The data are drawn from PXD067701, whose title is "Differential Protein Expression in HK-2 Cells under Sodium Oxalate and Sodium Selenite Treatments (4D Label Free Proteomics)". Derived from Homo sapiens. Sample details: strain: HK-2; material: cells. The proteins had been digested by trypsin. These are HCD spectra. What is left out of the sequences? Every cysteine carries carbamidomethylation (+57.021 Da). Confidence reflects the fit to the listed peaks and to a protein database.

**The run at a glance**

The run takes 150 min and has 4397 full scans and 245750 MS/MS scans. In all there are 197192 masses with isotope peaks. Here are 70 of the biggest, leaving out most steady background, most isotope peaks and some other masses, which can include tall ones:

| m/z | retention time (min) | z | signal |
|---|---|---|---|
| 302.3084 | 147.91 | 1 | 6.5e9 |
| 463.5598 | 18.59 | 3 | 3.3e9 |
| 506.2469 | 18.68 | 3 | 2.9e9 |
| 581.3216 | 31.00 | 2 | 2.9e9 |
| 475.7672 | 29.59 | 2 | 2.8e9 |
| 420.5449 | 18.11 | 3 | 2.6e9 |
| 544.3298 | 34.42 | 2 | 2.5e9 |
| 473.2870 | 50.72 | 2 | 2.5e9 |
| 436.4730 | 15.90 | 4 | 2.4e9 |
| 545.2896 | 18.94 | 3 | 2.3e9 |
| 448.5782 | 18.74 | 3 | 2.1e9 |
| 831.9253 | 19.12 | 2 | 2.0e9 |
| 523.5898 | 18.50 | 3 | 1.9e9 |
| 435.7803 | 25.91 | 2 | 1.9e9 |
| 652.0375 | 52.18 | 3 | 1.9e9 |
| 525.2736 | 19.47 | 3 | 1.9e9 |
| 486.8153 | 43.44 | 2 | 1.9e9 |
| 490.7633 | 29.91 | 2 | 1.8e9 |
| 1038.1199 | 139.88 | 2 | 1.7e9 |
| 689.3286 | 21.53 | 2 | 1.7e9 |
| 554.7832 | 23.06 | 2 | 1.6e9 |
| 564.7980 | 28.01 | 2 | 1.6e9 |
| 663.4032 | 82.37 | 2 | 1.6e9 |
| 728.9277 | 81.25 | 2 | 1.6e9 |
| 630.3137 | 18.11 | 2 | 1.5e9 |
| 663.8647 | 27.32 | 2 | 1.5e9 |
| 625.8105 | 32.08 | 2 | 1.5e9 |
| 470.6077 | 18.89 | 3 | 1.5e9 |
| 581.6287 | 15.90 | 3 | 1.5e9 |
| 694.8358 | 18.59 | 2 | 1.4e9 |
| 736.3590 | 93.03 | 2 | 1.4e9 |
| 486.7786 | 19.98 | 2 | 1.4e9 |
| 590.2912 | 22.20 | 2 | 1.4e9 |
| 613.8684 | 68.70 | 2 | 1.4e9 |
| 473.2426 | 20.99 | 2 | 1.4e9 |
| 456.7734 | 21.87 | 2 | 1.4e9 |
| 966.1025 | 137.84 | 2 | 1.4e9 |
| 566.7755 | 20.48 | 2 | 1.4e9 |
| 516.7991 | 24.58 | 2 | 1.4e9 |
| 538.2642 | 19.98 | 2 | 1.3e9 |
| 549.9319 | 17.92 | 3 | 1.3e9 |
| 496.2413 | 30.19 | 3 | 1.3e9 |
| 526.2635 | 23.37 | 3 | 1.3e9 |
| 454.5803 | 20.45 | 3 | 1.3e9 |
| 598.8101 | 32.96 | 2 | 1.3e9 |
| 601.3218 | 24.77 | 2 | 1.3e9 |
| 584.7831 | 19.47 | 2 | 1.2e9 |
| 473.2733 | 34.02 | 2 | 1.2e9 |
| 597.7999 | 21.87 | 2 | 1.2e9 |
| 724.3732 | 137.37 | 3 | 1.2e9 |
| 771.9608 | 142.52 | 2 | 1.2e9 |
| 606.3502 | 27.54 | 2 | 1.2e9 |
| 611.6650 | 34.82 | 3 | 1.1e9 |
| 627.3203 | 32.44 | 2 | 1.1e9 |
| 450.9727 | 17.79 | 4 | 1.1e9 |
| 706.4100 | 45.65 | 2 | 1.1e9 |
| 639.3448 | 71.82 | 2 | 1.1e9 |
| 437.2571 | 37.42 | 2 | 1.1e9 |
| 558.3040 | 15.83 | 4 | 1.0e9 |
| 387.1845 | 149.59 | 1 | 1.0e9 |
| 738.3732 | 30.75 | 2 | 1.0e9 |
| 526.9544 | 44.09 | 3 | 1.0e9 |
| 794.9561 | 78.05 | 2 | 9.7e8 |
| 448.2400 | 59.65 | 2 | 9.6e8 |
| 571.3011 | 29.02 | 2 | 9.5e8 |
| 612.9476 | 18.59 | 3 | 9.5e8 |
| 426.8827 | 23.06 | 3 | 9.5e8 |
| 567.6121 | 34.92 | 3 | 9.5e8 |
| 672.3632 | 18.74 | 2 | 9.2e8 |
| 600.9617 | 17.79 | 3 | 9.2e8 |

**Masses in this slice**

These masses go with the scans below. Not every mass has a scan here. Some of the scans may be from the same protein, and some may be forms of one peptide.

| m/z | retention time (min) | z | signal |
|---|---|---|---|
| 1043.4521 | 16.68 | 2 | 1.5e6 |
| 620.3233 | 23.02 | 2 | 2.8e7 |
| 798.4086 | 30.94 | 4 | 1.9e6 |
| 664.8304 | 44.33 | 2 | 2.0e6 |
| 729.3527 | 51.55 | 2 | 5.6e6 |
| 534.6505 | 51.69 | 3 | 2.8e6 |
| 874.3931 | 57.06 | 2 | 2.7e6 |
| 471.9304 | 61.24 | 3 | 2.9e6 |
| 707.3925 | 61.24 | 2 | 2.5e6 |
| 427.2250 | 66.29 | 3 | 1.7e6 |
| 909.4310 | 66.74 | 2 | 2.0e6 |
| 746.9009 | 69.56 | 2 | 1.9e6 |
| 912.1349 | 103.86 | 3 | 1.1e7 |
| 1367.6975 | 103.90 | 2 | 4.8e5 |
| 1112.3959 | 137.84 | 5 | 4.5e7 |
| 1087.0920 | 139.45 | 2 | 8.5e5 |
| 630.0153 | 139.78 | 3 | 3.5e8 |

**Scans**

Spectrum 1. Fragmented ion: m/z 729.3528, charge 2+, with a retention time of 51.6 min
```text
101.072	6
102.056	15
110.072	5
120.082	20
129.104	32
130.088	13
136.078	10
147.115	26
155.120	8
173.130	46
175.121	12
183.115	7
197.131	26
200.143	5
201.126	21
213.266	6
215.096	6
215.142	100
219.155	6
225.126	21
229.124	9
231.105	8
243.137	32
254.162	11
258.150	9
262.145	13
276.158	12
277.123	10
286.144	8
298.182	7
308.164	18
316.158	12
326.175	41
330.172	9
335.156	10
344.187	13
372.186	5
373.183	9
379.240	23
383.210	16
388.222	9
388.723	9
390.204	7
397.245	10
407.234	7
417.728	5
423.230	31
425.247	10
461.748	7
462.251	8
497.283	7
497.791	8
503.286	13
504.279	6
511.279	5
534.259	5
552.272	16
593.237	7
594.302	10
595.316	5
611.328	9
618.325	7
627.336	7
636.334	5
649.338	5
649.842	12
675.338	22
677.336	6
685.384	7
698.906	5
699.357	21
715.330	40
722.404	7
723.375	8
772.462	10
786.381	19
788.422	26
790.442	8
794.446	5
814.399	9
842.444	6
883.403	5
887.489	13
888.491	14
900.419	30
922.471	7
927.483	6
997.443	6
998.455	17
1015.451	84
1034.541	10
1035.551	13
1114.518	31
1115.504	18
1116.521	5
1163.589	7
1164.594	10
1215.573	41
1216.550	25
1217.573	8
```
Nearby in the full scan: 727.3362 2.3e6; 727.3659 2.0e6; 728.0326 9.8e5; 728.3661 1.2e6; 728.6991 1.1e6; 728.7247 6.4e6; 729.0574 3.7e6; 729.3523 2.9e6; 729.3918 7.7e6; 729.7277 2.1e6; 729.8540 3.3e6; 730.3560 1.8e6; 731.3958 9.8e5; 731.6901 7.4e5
Annotated peaks: 102.06 [a1], 120.08 [immonium F], 129.10 [y1-H2O], 130.09 [y1-NH3], 147.12 [y1], 215.14 [a2], 225.13 [b2-H2O], 243.14 [b2], 258.15 [y2-H2O], 276.16 [y2], 326.18 [b3-H2O], 344.19 [b3], 423.23 [y3], 425.25 [b4-H2O], 534.26 [y4-H2O], 552.27 [y4], 699.36 [y5], 786.38 [y6], 883.40 [y7-NH3], 900.42 [y7], 997.44 [y8-H2O], 1015.45 [y8], 1114.52 [y9], 1215.57 [y10]
Possible sequences:
1. ELTVDNSFEFEK [0.99]

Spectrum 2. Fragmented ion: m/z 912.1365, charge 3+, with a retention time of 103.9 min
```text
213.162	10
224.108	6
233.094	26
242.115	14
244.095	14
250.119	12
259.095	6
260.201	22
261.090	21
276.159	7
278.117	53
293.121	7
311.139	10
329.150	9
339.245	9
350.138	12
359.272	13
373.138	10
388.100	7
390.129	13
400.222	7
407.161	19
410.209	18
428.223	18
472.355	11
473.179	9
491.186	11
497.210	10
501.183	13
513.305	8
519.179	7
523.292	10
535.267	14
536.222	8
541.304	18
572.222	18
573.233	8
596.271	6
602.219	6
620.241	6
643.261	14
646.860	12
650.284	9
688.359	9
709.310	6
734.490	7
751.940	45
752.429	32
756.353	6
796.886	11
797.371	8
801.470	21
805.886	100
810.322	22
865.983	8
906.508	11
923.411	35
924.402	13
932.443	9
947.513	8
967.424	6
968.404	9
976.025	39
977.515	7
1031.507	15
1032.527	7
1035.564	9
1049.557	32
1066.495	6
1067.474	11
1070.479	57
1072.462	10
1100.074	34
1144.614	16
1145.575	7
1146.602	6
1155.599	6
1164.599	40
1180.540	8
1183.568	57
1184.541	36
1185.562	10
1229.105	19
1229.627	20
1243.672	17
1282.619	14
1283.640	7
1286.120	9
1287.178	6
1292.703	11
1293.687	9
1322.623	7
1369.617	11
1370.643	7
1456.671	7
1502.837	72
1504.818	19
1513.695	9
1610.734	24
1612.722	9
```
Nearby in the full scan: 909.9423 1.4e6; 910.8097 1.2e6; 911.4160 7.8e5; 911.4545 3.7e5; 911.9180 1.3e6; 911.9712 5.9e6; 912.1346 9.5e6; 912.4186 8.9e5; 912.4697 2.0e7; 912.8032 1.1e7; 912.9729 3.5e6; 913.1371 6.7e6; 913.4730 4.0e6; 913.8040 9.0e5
Annotated peaks: 250.12 [a2], 260.20 [y2], 261.09 [b2-NH3], 278.12 [b2], 359.27 [y3], 373.14 [int(NEE)], 390.13 [b3-NH3], 407.16 [b3], 472.36 [y4], 519.18 [b4-NH3], 646.86 [y11^2], 734.49 [y6], 751.94 [y13^2], 801.47 [y14^2], 865.98 [y15^2], 947.51 [y16^2], 976.03 [y17^2], 1035.56 [y9], 1049.56 [y18^2], 1100.07 [y19^2], 1146.60 [y10-H2O], 1155.60 [y20-H2O^2], 1164.60 [y10], 1229.11 [y21^2], 1286.12 [b22-NH3^2], 1292.70 [y11], 1502.84 [y13]
Possible sequences:
1. YNEETFGYEVPIKEEGDYVLVLK [0.99]

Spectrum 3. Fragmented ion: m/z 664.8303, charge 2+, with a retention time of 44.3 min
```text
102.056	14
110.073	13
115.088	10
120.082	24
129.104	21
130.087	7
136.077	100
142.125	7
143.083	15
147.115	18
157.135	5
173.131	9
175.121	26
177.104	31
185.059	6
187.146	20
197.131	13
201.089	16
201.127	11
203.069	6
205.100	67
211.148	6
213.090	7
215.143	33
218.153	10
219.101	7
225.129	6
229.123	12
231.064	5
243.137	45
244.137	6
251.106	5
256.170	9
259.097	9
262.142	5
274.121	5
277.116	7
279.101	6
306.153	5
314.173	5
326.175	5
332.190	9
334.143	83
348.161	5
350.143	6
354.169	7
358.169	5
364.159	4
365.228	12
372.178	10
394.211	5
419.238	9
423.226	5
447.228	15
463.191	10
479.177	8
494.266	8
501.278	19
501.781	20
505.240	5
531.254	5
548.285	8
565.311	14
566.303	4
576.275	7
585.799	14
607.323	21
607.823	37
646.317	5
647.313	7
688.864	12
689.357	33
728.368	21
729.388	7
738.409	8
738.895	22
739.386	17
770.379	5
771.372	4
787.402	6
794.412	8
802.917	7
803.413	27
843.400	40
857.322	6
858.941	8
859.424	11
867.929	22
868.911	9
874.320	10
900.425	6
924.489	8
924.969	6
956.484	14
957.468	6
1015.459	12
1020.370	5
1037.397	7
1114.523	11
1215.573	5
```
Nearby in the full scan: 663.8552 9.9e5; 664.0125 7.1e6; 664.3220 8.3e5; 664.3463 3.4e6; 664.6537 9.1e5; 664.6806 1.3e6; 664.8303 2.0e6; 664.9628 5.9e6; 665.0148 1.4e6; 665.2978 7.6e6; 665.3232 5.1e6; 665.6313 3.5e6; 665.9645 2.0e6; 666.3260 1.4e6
Against scan 1, the neutral mass is about 129.05 Da lighter. Recurring here: scan 1's y1, y3, y7, y8, y9 and y10. Shifted by that mass: that scan's b3 to 215.14 (b2 here).
Annotated peaks: 102.06 [immonium E], 120.08 [immonium F], 129.10 [y1-H2O], 130.09 [y1-NH3], 147.12 [y1], 187.15 [a2], 197.13 [b2-H2O], 215.14 [b2], 423.23 [y3], 900.43 [y7], 1015.46 [y8], 1114.52 [y9], 1215.57 [y10]
Possible sequences:
1. LTVDNSFEFEK [0.75]
2. something unlisted [0.25]

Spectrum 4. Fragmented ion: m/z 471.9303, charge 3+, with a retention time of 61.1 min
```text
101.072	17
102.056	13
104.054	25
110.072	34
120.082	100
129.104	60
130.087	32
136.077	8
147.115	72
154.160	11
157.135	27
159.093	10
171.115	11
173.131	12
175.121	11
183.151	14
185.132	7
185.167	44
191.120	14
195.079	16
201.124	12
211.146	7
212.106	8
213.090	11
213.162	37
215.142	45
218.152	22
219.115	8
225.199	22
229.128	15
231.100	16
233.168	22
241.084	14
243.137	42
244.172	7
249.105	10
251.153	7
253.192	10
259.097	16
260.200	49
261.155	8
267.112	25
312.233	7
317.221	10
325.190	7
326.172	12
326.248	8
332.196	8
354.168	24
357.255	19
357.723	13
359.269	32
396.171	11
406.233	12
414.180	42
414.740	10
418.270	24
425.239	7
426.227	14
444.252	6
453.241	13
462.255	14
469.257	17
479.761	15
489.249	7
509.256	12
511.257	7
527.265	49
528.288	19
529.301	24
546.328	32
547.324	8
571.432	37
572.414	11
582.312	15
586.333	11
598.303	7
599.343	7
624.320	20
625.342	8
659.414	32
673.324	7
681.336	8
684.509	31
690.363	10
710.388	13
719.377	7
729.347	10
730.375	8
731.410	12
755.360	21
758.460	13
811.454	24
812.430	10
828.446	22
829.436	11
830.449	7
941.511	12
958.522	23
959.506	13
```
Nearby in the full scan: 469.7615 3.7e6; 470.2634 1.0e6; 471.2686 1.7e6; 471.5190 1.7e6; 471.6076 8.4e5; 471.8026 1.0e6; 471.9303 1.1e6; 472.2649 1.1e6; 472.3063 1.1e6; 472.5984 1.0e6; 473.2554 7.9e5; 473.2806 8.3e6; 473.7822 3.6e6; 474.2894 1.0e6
Annotated peaks: 101.07 [immonium Q], 102.06 [a1], 104.05 [immonium M], 110.07 [immonium H], 120.08 [immonium F], 129.10 [y1-H2O], 130.09 [y1-NH3], 147.12 [y1], 201.12 [y2-NH3], 218.15 [y2], 267.11 [b2], 317.22 [y3], 396.17 [b3-H2O], 414.18 [b3], 418.27 [y4], 509.26 [b4-H2O], 527.27 [b4], 529.30 [y5-NH3], 546.33 [y5], 624.32 [b5], 659.41 [y6], 755.36 [b6]
Possible sequences:
1. EHFLPMLQTVAK [0.99]

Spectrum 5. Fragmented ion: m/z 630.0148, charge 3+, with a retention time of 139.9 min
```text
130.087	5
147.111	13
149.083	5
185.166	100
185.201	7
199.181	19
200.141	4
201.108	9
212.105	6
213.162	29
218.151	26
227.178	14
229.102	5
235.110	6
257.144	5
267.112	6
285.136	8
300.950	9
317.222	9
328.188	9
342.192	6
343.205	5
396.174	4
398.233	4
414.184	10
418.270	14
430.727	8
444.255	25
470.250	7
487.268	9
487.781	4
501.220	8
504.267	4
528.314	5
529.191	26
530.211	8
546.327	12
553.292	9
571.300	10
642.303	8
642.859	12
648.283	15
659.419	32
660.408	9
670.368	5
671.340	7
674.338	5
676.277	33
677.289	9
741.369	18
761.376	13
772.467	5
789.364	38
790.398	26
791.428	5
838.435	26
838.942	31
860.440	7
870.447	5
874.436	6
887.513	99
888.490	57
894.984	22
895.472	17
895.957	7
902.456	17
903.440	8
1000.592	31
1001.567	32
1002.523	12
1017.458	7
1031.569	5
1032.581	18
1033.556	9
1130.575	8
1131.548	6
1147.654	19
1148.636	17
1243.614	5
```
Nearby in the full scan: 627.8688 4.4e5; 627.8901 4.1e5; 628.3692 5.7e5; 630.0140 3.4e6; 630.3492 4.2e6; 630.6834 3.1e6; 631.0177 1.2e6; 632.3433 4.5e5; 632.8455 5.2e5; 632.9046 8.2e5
Compared with scan 4, the neutral mass is about 474.25 Da heavier. Shared peaks include that scan's y1, y2, y3, y4, y5 and y6. Shifted by that mass: that scan's b2 to 741.37 (b6 here).
Annotated peaks: 130.09 [y1-NH3], 147.11 [y1], 185.17 [a2], 200.14 [y2-H2O], 201.11 [int(PM-CO)], 213.16 [b2], 218.15 [y2], 229.10 [int(PM)], 267.11 [int(EH)], 285.14 [int(HF)], 317.22 [y3], 328.19 [b3], 418.27 [y4], 444.26 [y8^2], 528.31 [y5-H2O], 546.33 [y5], 642.86 [y11^2], 659.42 [y6], 670.37 [int(PMLQTV)], 741.37 [b6], 838.44 [y14^2], 838.94 [y14^2 M+1], 887.51 [y8], 894.98 [y15^2], 1000.59 [y9], 1147.65 [y10]
Possible sequences:
1. VLDFEHFLPMLQTVAK [0.99]

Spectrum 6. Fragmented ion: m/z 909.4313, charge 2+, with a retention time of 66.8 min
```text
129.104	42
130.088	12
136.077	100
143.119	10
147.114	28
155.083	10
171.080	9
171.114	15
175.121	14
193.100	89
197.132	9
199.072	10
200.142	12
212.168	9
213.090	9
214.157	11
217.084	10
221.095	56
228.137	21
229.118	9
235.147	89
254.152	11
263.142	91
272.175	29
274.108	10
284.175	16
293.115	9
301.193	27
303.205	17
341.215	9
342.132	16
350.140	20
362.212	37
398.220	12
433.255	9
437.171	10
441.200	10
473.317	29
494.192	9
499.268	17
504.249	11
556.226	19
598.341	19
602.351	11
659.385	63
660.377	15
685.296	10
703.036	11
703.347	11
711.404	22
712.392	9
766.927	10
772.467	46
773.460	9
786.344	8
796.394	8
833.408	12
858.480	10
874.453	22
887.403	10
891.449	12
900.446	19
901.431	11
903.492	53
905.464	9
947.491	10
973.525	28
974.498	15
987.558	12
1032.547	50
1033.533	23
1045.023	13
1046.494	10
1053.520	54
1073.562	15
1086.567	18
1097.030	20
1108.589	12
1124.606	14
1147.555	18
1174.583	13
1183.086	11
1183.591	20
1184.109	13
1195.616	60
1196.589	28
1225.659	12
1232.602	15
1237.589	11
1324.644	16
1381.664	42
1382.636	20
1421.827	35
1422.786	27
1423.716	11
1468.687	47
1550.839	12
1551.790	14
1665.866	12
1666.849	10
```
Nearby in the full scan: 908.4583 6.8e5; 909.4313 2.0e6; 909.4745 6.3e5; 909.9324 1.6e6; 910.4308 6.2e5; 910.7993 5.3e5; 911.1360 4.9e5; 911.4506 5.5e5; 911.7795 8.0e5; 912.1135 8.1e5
Annotated peaks: 129.10 [y1-H2O], 130.09 [y1-NH3], 136.08 [immonium Y], 147.11 [y1], 193.10 [a2], 221.10 [b2], 228.14 [int(GLG)], 274.11 [int(ESG)], 303.21 [y3], 350.14 [b3], 437.17 [b4], 473.32 [y5], 494.19 [b5], 602.35 [y6], 659.39 [y7], 772.47 [y8], 903.49 [y9], 1032.55 [y10], 1195.62 [y11], 1324.64 [y12], 1381.66 [y13], 1468.69 [y14]
Possible sequences:
1. GYESGEYEMLGEGLGVK [0.99]

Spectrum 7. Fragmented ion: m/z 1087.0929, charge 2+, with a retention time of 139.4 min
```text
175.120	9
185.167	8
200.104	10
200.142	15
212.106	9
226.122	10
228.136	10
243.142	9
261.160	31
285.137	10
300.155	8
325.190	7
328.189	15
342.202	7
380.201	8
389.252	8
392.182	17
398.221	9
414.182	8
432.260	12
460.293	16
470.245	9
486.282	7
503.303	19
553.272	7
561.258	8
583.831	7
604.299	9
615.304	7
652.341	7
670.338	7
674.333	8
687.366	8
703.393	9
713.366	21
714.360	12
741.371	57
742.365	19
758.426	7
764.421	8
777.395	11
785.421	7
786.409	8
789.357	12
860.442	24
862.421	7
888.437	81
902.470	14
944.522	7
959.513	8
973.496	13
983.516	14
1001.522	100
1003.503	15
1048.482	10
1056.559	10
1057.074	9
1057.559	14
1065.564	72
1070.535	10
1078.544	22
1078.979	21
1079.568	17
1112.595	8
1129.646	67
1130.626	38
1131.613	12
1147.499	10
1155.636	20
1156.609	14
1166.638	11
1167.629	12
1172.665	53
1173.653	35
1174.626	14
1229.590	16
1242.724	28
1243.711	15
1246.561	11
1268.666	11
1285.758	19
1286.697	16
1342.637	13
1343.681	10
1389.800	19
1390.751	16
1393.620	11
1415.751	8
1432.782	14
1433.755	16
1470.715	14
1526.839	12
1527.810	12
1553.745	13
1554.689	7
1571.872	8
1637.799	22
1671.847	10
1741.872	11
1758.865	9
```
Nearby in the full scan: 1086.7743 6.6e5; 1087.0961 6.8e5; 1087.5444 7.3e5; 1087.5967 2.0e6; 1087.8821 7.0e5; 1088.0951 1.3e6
Relative to scan 5, this peptide measures about 285.15 Da heavier. Recurring here: that scan's b3 and b6. Shifted by that mass: scan 5's y1 to 432.26 (y3 here), y2 to 503.30 (y4 here), y8 to 1172.67 (y10 here), y9 to 1285.76 (y11 here), y10 to 1432.78 (y12 here).
Annotated peaks: 185.17 [a2], 261.16 [y2], 328.19 [b3], 398.22 [int(HFL)], 414.18 [int(FEH)], 432.26 [y3], 470.25 [int(PMLQ)], 503.30 [y4], 604.30 [b5], 615.30 [b10^2], 713.37 [a6], 741.37 [b6], 777.40 [b13-H2O^2], 785.42 [y13^2], 786.41 [b13^2], 860.44 [a7], 888.44 [b7], 983.52 [b8-H2O], 1001.52 [b8], 1078.54 [prec-NH3^2], 1155.64 [y10-NH3], 1172.67 [y10], 1229.59 [b10], 1285.76 [y11], 1415.75 [y12-NH3], 1432.78 [y12], 1741.87 [b15]
Possible sequences:
1. VLDFEHFLPMLQTVAK[+43.0058]NK [0.80]
2. VLDFEHFLPMLQTVAKNK[+43.0058] [0.05]
3. something unlisted [0.15]
Too few site-determining ions to place the modification firmly.

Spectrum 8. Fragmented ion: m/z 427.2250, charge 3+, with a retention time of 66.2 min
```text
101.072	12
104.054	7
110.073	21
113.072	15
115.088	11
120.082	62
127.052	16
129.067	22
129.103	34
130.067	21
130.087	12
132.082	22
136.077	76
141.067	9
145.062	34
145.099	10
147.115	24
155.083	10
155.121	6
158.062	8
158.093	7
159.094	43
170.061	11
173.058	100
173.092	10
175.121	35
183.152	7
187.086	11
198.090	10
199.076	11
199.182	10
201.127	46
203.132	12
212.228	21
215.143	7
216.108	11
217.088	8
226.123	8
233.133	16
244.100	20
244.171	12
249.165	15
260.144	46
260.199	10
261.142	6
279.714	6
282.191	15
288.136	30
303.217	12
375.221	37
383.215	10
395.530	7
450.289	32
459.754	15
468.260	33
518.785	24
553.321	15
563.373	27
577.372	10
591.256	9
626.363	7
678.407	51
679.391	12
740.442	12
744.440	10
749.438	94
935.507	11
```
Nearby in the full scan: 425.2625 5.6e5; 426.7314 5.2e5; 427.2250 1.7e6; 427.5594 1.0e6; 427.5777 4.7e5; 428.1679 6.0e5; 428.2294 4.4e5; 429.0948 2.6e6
Annotated peaks: 101.07 [int(GA-CO)], 120.08 [immonium F], 129.07 [int(GA)], 145.06 [a2], 158.09 [y1-NH3], 159.09 [immonium W], 173.06 [b2], 175.12 [y1], 244.10 [b3], 260.14 [int(TW-CO)], 282.19 [y4^2], 288.14 [int(TW)], 303.22 [y2], 375.22 [y6^2], 450.29 [y3], 459.75 [y7-NH3^2], 468.26 [y7^2], 518.79 [y8^2], 563.37 [y4], 678.41 [y5], 749.44 [y6], 935.51 [y7]
Possible sequences:
1. DGATWADIFKR [0.99]

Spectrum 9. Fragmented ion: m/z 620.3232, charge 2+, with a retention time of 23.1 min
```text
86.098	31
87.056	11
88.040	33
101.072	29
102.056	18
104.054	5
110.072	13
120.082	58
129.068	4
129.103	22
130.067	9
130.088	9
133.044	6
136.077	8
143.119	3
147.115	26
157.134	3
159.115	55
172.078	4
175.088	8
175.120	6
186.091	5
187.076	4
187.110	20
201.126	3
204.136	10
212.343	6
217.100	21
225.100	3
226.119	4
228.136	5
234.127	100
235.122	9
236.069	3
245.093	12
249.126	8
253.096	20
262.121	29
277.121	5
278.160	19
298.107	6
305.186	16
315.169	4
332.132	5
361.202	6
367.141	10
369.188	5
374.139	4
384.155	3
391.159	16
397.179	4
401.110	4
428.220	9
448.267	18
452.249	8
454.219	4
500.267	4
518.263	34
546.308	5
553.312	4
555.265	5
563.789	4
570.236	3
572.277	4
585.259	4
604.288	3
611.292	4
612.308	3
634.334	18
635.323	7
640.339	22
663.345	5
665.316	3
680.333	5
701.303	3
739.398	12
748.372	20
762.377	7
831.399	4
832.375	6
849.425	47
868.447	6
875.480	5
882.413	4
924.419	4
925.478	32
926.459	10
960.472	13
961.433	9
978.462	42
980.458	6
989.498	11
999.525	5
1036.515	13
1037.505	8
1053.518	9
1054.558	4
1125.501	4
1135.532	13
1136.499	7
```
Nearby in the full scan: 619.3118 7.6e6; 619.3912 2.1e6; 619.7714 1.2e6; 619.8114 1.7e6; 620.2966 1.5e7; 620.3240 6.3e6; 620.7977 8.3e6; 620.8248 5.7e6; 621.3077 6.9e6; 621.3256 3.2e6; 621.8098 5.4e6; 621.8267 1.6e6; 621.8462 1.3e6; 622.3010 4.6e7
Annotated peaks: 101.07 [immonium Q], 102.06 [immonium E], 120.08 [immonium F], 129.10 [y1-H2O], 130.09 [y1-NH3], 147.12 [y1], 159.12 [a2], 187.11 [b2], 204.14 [y2], 305.19 [y3], 315.17 [b3], 361.20 [y7-H2O^2], 452.25 [y4], 518.26 [y10-H2O^2], 553.31 [y5], 640.34 [y6], 739.40 [y7], 868.45 [y8], 925.48 [y9], 1036.52 [b10], 1053.52 [y10]
Possible sequences:
1. SVQGEVSTFTGK [0.99]

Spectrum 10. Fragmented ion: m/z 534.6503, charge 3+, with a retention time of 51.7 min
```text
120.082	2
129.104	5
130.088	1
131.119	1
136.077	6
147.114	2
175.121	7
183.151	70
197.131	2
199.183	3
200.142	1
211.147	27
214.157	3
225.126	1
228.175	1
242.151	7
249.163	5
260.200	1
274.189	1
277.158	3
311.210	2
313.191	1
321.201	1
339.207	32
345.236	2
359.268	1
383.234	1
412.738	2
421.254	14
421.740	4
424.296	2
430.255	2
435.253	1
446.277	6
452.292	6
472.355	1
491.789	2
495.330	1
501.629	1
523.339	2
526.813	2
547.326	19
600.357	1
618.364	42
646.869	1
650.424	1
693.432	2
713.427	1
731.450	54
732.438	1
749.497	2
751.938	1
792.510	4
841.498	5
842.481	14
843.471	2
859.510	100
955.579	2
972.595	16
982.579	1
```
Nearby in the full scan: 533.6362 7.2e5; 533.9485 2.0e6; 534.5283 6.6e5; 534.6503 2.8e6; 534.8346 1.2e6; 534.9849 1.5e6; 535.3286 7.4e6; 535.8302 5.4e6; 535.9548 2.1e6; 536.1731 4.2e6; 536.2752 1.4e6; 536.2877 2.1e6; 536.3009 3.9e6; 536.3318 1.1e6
Relative to scan 2, the neutral mass is about 1132.46 Da lighter. The peaks in common include scan 2's y2, y3, y4, y11^2 and y13^2.
Annotated peaks: 129.10 [y1-H2O], 130.09 [y1-NH3], 136.08 [immonium Y], 147.11 [y1], 197.13 [b2], 211.15 [b4-NH3^2], 260.20 [y2], 359.27 [y3], 472.36 [y4], 501.63 [y13^3], 646.87 [y11^2], 751.94 [y13^2]
Possible sequences:
1. VPIKEEGDYVLVLK [0.90]

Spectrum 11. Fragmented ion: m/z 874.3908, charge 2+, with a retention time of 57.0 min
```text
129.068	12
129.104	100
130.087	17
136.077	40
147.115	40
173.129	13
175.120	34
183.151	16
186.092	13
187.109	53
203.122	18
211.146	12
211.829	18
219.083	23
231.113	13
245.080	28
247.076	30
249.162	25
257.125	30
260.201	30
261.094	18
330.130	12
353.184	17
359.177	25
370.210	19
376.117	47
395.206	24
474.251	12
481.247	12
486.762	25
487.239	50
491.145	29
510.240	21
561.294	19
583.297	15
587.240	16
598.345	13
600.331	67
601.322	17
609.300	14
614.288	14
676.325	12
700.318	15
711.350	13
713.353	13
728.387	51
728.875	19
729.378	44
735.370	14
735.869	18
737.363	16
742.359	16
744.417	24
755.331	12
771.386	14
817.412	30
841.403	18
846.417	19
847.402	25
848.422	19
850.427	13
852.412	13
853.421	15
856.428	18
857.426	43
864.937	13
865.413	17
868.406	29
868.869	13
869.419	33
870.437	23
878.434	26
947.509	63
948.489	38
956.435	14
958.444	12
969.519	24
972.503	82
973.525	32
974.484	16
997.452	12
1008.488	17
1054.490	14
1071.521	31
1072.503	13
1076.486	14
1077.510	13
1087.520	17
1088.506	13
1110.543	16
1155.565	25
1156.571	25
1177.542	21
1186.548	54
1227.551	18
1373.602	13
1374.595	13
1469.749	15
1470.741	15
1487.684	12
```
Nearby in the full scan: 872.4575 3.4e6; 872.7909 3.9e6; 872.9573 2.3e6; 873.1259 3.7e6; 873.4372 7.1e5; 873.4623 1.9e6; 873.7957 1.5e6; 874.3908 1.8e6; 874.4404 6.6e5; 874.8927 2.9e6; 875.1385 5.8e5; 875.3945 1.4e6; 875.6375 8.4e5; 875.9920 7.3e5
Annotated peaks: 187.11 [y2], 203.12 [a2], 359.18 [b3], 487.24 [b4], 583.30 [b5-NH3], 711.35 [b6-NH3], 728.39 [b6], 857.43 [b7], 1054.49 [b9-NH3], 1071.52 [b9], 1186.55 [b10]
Possible sequences:
1. MVQQLQEDVDMEDAP [0.99]

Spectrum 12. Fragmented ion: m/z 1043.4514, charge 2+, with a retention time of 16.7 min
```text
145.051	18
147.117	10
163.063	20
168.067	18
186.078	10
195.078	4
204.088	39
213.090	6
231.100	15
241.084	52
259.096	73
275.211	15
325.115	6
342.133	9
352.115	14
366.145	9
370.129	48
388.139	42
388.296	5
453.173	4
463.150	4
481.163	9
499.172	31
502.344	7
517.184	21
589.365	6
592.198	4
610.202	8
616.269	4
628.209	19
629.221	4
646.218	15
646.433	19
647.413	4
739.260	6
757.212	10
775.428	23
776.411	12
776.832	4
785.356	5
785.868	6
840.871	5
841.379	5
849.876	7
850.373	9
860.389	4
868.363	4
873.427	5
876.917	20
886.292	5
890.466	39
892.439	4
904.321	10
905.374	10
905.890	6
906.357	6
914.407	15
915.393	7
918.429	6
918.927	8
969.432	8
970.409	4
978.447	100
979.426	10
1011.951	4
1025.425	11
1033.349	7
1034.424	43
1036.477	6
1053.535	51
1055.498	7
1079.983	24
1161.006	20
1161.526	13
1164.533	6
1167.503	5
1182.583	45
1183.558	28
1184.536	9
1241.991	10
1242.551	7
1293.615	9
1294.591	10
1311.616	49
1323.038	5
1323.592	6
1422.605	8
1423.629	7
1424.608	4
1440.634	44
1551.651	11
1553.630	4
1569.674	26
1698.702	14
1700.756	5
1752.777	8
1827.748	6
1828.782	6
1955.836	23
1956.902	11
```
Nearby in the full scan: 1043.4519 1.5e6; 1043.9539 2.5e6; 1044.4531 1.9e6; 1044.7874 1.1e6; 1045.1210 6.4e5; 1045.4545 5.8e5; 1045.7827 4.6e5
Annotated peaks: 147.12 [y1], 231.10 [a2], 241.08 [b2-H2O], 259.10 [b2], 275.21 [y2], 370.13 [b3-H2O], 388.14 [b3], 388.30 [y3], 499.17 [b4-H2O], 502.34 [y4], 517.18 [b4], 589.37 [y5], 628.21 [b5-H2O], 646.22 [b5], 775.43 [y7], 776.83 [y13-NH3^2], 785.36 [y13^2], 840.87 [y14-H2O^2], 841.38 [y14-NH3^2], 849.88 [y14^2], 850.37 [y14^2 M+1], 873.43 [y8-NH3], 886.29 [b7-H2O], 890.47 [y8], 904.32 [b7], 905.37 [y15-H2O^2], 905.89 [y15-NH3^2], 914.41 [y15^2], 970.41 [y16-NH3^2], 1033.35 [b8], 1034.42 [prec-H2O^2], 1036.48 [y9-NH3], 1053.54 [y9], 1164.53 [y10-H2O], 1182.58 [y10], 1293.62 [y11-H2O], 1294.59 [y11-NH3], 1311.62 [y11], 1423.63 [y12-NH3], 1440.63 [y12], 1551.65 [y13-H2O], 1569.67 [y13], 1698.70 [y14], 1827.75 [y15]
Possible sequences:
1. EEEEEEEEYDEGSNLKK [0.99]

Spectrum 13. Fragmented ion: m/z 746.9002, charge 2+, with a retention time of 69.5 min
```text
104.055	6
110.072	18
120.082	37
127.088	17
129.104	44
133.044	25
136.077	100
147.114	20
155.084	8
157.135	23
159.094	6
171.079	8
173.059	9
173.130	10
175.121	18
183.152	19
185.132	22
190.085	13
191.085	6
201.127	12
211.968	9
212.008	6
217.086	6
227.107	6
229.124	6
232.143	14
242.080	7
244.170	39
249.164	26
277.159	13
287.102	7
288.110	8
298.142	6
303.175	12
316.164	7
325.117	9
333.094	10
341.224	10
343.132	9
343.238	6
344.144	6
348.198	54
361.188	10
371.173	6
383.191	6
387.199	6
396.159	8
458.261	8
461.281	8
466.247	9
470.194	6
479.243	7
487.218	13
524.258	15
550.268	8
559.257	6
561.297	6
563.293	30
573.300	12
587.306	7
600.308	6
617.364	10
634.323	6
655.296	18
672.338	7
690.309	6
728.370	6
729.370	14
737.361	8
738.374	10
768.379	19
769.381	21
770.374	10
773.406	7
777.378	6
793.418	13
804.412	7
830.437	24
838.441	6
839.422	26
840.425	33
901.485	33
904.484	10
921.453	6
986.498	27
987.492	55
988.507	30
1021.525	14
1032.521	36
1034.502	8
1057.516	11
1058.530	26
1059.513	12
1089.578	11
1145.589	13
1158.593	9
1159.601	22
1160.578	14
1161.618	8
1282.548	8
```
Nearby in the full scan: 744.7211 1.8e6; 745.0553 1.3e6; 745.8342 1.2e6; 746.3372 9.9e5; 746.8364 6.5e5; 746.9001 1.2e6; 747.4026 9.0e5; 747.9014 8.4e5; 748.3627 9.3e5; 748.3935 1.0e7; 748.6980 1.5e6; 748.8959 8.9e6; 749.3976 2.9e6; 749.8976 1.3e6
Annotated peaks: 104.06 [immonium M], 129.10 [y1-H2O], 136.08 [immonium Y], 147.11 [y1], 157.14 [a2], 185.13 [b2], 244.17 [y2], 343.24 [y3], 348.20 [b3], 387.20 [y7^2], 458.26 [y4], 461.28 [b4], 573.30 [y11^2], 738.37 [prec-NH3^2], 773.41 [y7], 830.44 [y8], 901.49 [y9], 1032.52 [y10], 1145.59 [y11]
Possible sequences:
1. ALYIMAGTVDDVPK [0.99]

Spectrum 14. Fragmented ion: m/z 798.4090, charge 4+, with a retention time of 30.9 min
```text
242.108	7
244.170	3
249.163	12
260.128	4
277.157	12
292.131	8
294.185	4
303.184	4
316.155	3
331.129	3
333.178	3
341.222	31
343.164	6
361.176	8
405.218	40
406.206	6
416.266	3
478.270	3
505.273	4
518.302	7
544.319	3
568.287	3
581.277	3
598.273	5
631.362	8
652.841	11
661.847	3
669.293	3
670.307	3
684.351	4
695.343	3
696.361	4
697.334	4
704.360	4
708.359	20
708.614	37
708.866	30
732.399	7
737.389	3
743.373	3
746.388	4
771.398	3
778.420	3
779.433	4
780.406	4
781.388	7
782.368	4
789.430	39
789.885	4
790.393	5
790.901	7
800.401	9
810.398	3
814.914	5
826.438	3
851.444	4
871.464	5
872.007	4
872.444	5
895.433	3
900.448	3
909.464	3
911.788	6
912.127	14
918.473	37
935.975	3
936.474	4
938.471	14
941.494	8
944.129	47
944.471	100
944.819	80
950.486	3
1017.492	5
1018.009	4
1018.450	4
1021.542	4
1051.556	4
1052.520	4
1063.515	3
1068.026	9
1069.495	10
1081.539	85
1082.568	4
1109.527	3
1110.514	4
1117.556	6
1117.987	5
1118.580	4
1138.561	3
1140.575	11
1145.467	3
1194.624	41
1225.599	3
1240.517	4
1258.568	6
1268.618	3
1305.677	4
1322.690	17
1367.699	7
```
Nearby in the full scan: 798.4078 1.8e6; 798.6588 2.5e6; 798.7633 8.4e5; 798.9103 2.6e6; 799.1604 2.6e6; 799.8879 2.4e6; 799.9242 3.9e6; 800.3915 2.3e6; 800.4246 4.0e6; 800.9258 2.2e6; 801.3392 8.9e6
Annotated peaks: 260.13 [b3], 333.18 [a4], 343.16 [b4-H2O], 361.18 [b4], 670.31 [b7], 737.39 [y13-H2O^2], 746.39 [y13^2], 779.43 [y7], 814.91 [y14^2], 871.46 [y15^2], 911.79 [y24^3], 912.13 [y24^3 M+1], 935.98 [y16^2], 936.47 [y16^2 M+1], 944.13 [y25^3], 944.47 [y25^3 M+1], 1017.49 [y17^2], 1068.03 [y18^2], 1117.56 [y19^2]
Possible sequences:
1. TTGTPPDSSLVTYELHSRPEQDKFSQAAK [0.90]

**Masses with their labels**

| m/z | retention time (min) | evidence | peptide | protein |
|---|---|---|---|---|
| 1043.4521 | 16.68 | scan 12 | EEEEEEEEYDEGSNLKK | MLEC |
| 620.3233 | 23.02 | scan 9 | SVQGEVSTFTGK | MLEC |
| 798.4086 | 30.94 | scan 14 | TTGTPPDSSLVTYELHSRPEQDKFSQAAK | DCTN2 |
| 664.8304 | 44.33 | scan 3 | LTVDNSFEFEK (uncertain) | RSL24D1, if the peptide is right |
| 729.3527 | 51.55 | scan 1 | ELTVDNSFEFEK | RSL24D1 |
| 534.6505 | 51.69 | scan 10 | VPIKEEGDYVLVLK | MLEC |
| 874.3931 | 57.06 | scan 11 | MVQQLQEDVDMEDAP | RSL24D1 |
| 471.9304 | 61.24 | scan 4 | EHFLPMLQTVAK | MYL6 |
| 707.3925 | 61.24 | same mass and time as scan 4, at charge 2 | EHFLPMLQTVAK | MYL6 |
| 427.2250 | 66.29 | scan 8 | DGATWADIFKR | PLBD2 |
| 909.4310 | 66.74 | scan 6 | GYESGEYEMLGEGLGVK | DCTN2 |
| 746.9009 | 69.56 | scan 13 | ALYIMAGTVDDVPK | MLEC |
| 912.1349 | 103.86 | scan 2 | YNEETFGYEVPIKEEGDYVLVLK | MLEC |
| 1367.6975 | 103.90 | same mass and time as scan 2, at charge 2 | YNEETFGYEVPIKEEGDYVLVLK | MLEC |
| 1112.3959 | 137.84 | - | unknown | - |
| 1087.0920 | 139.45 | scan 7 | VLDFEHFLPMLQTVAK[+43.0058]NK (site uncertain) | MYL6 |
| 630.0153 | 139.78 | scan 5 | VLDFEHFLPMLQTVAK | MYL6 |

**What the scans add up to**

- Scans 1 and 11: 2 peptides of Probable ribosome biogenesis protein RLP24 (RSL24D1, Q9UHA3). These scans cover residues 62-73 and 149-163 of its 163 residues. Scan 3 may belong here too.
- Scans 2, 9, 10, 12 and 13: 5 peptides of Malectin (MLEC, Q14165). These scans cover residues 104-126, 179-190, 207-220 and 231-247 of its 292 residues.
- Scans 4, 5 and 7: 3 peptides of Myosin light polypeptide 6 (MYL6, P60660). These scans cover residues 64-81 of its 151 residues.
- Scans 6 and 14: 2 peptides of Dynactin subunit 2 (DCTN2, Q13561). These scans cover residues 80-96 and 195-223 of its 401 residues.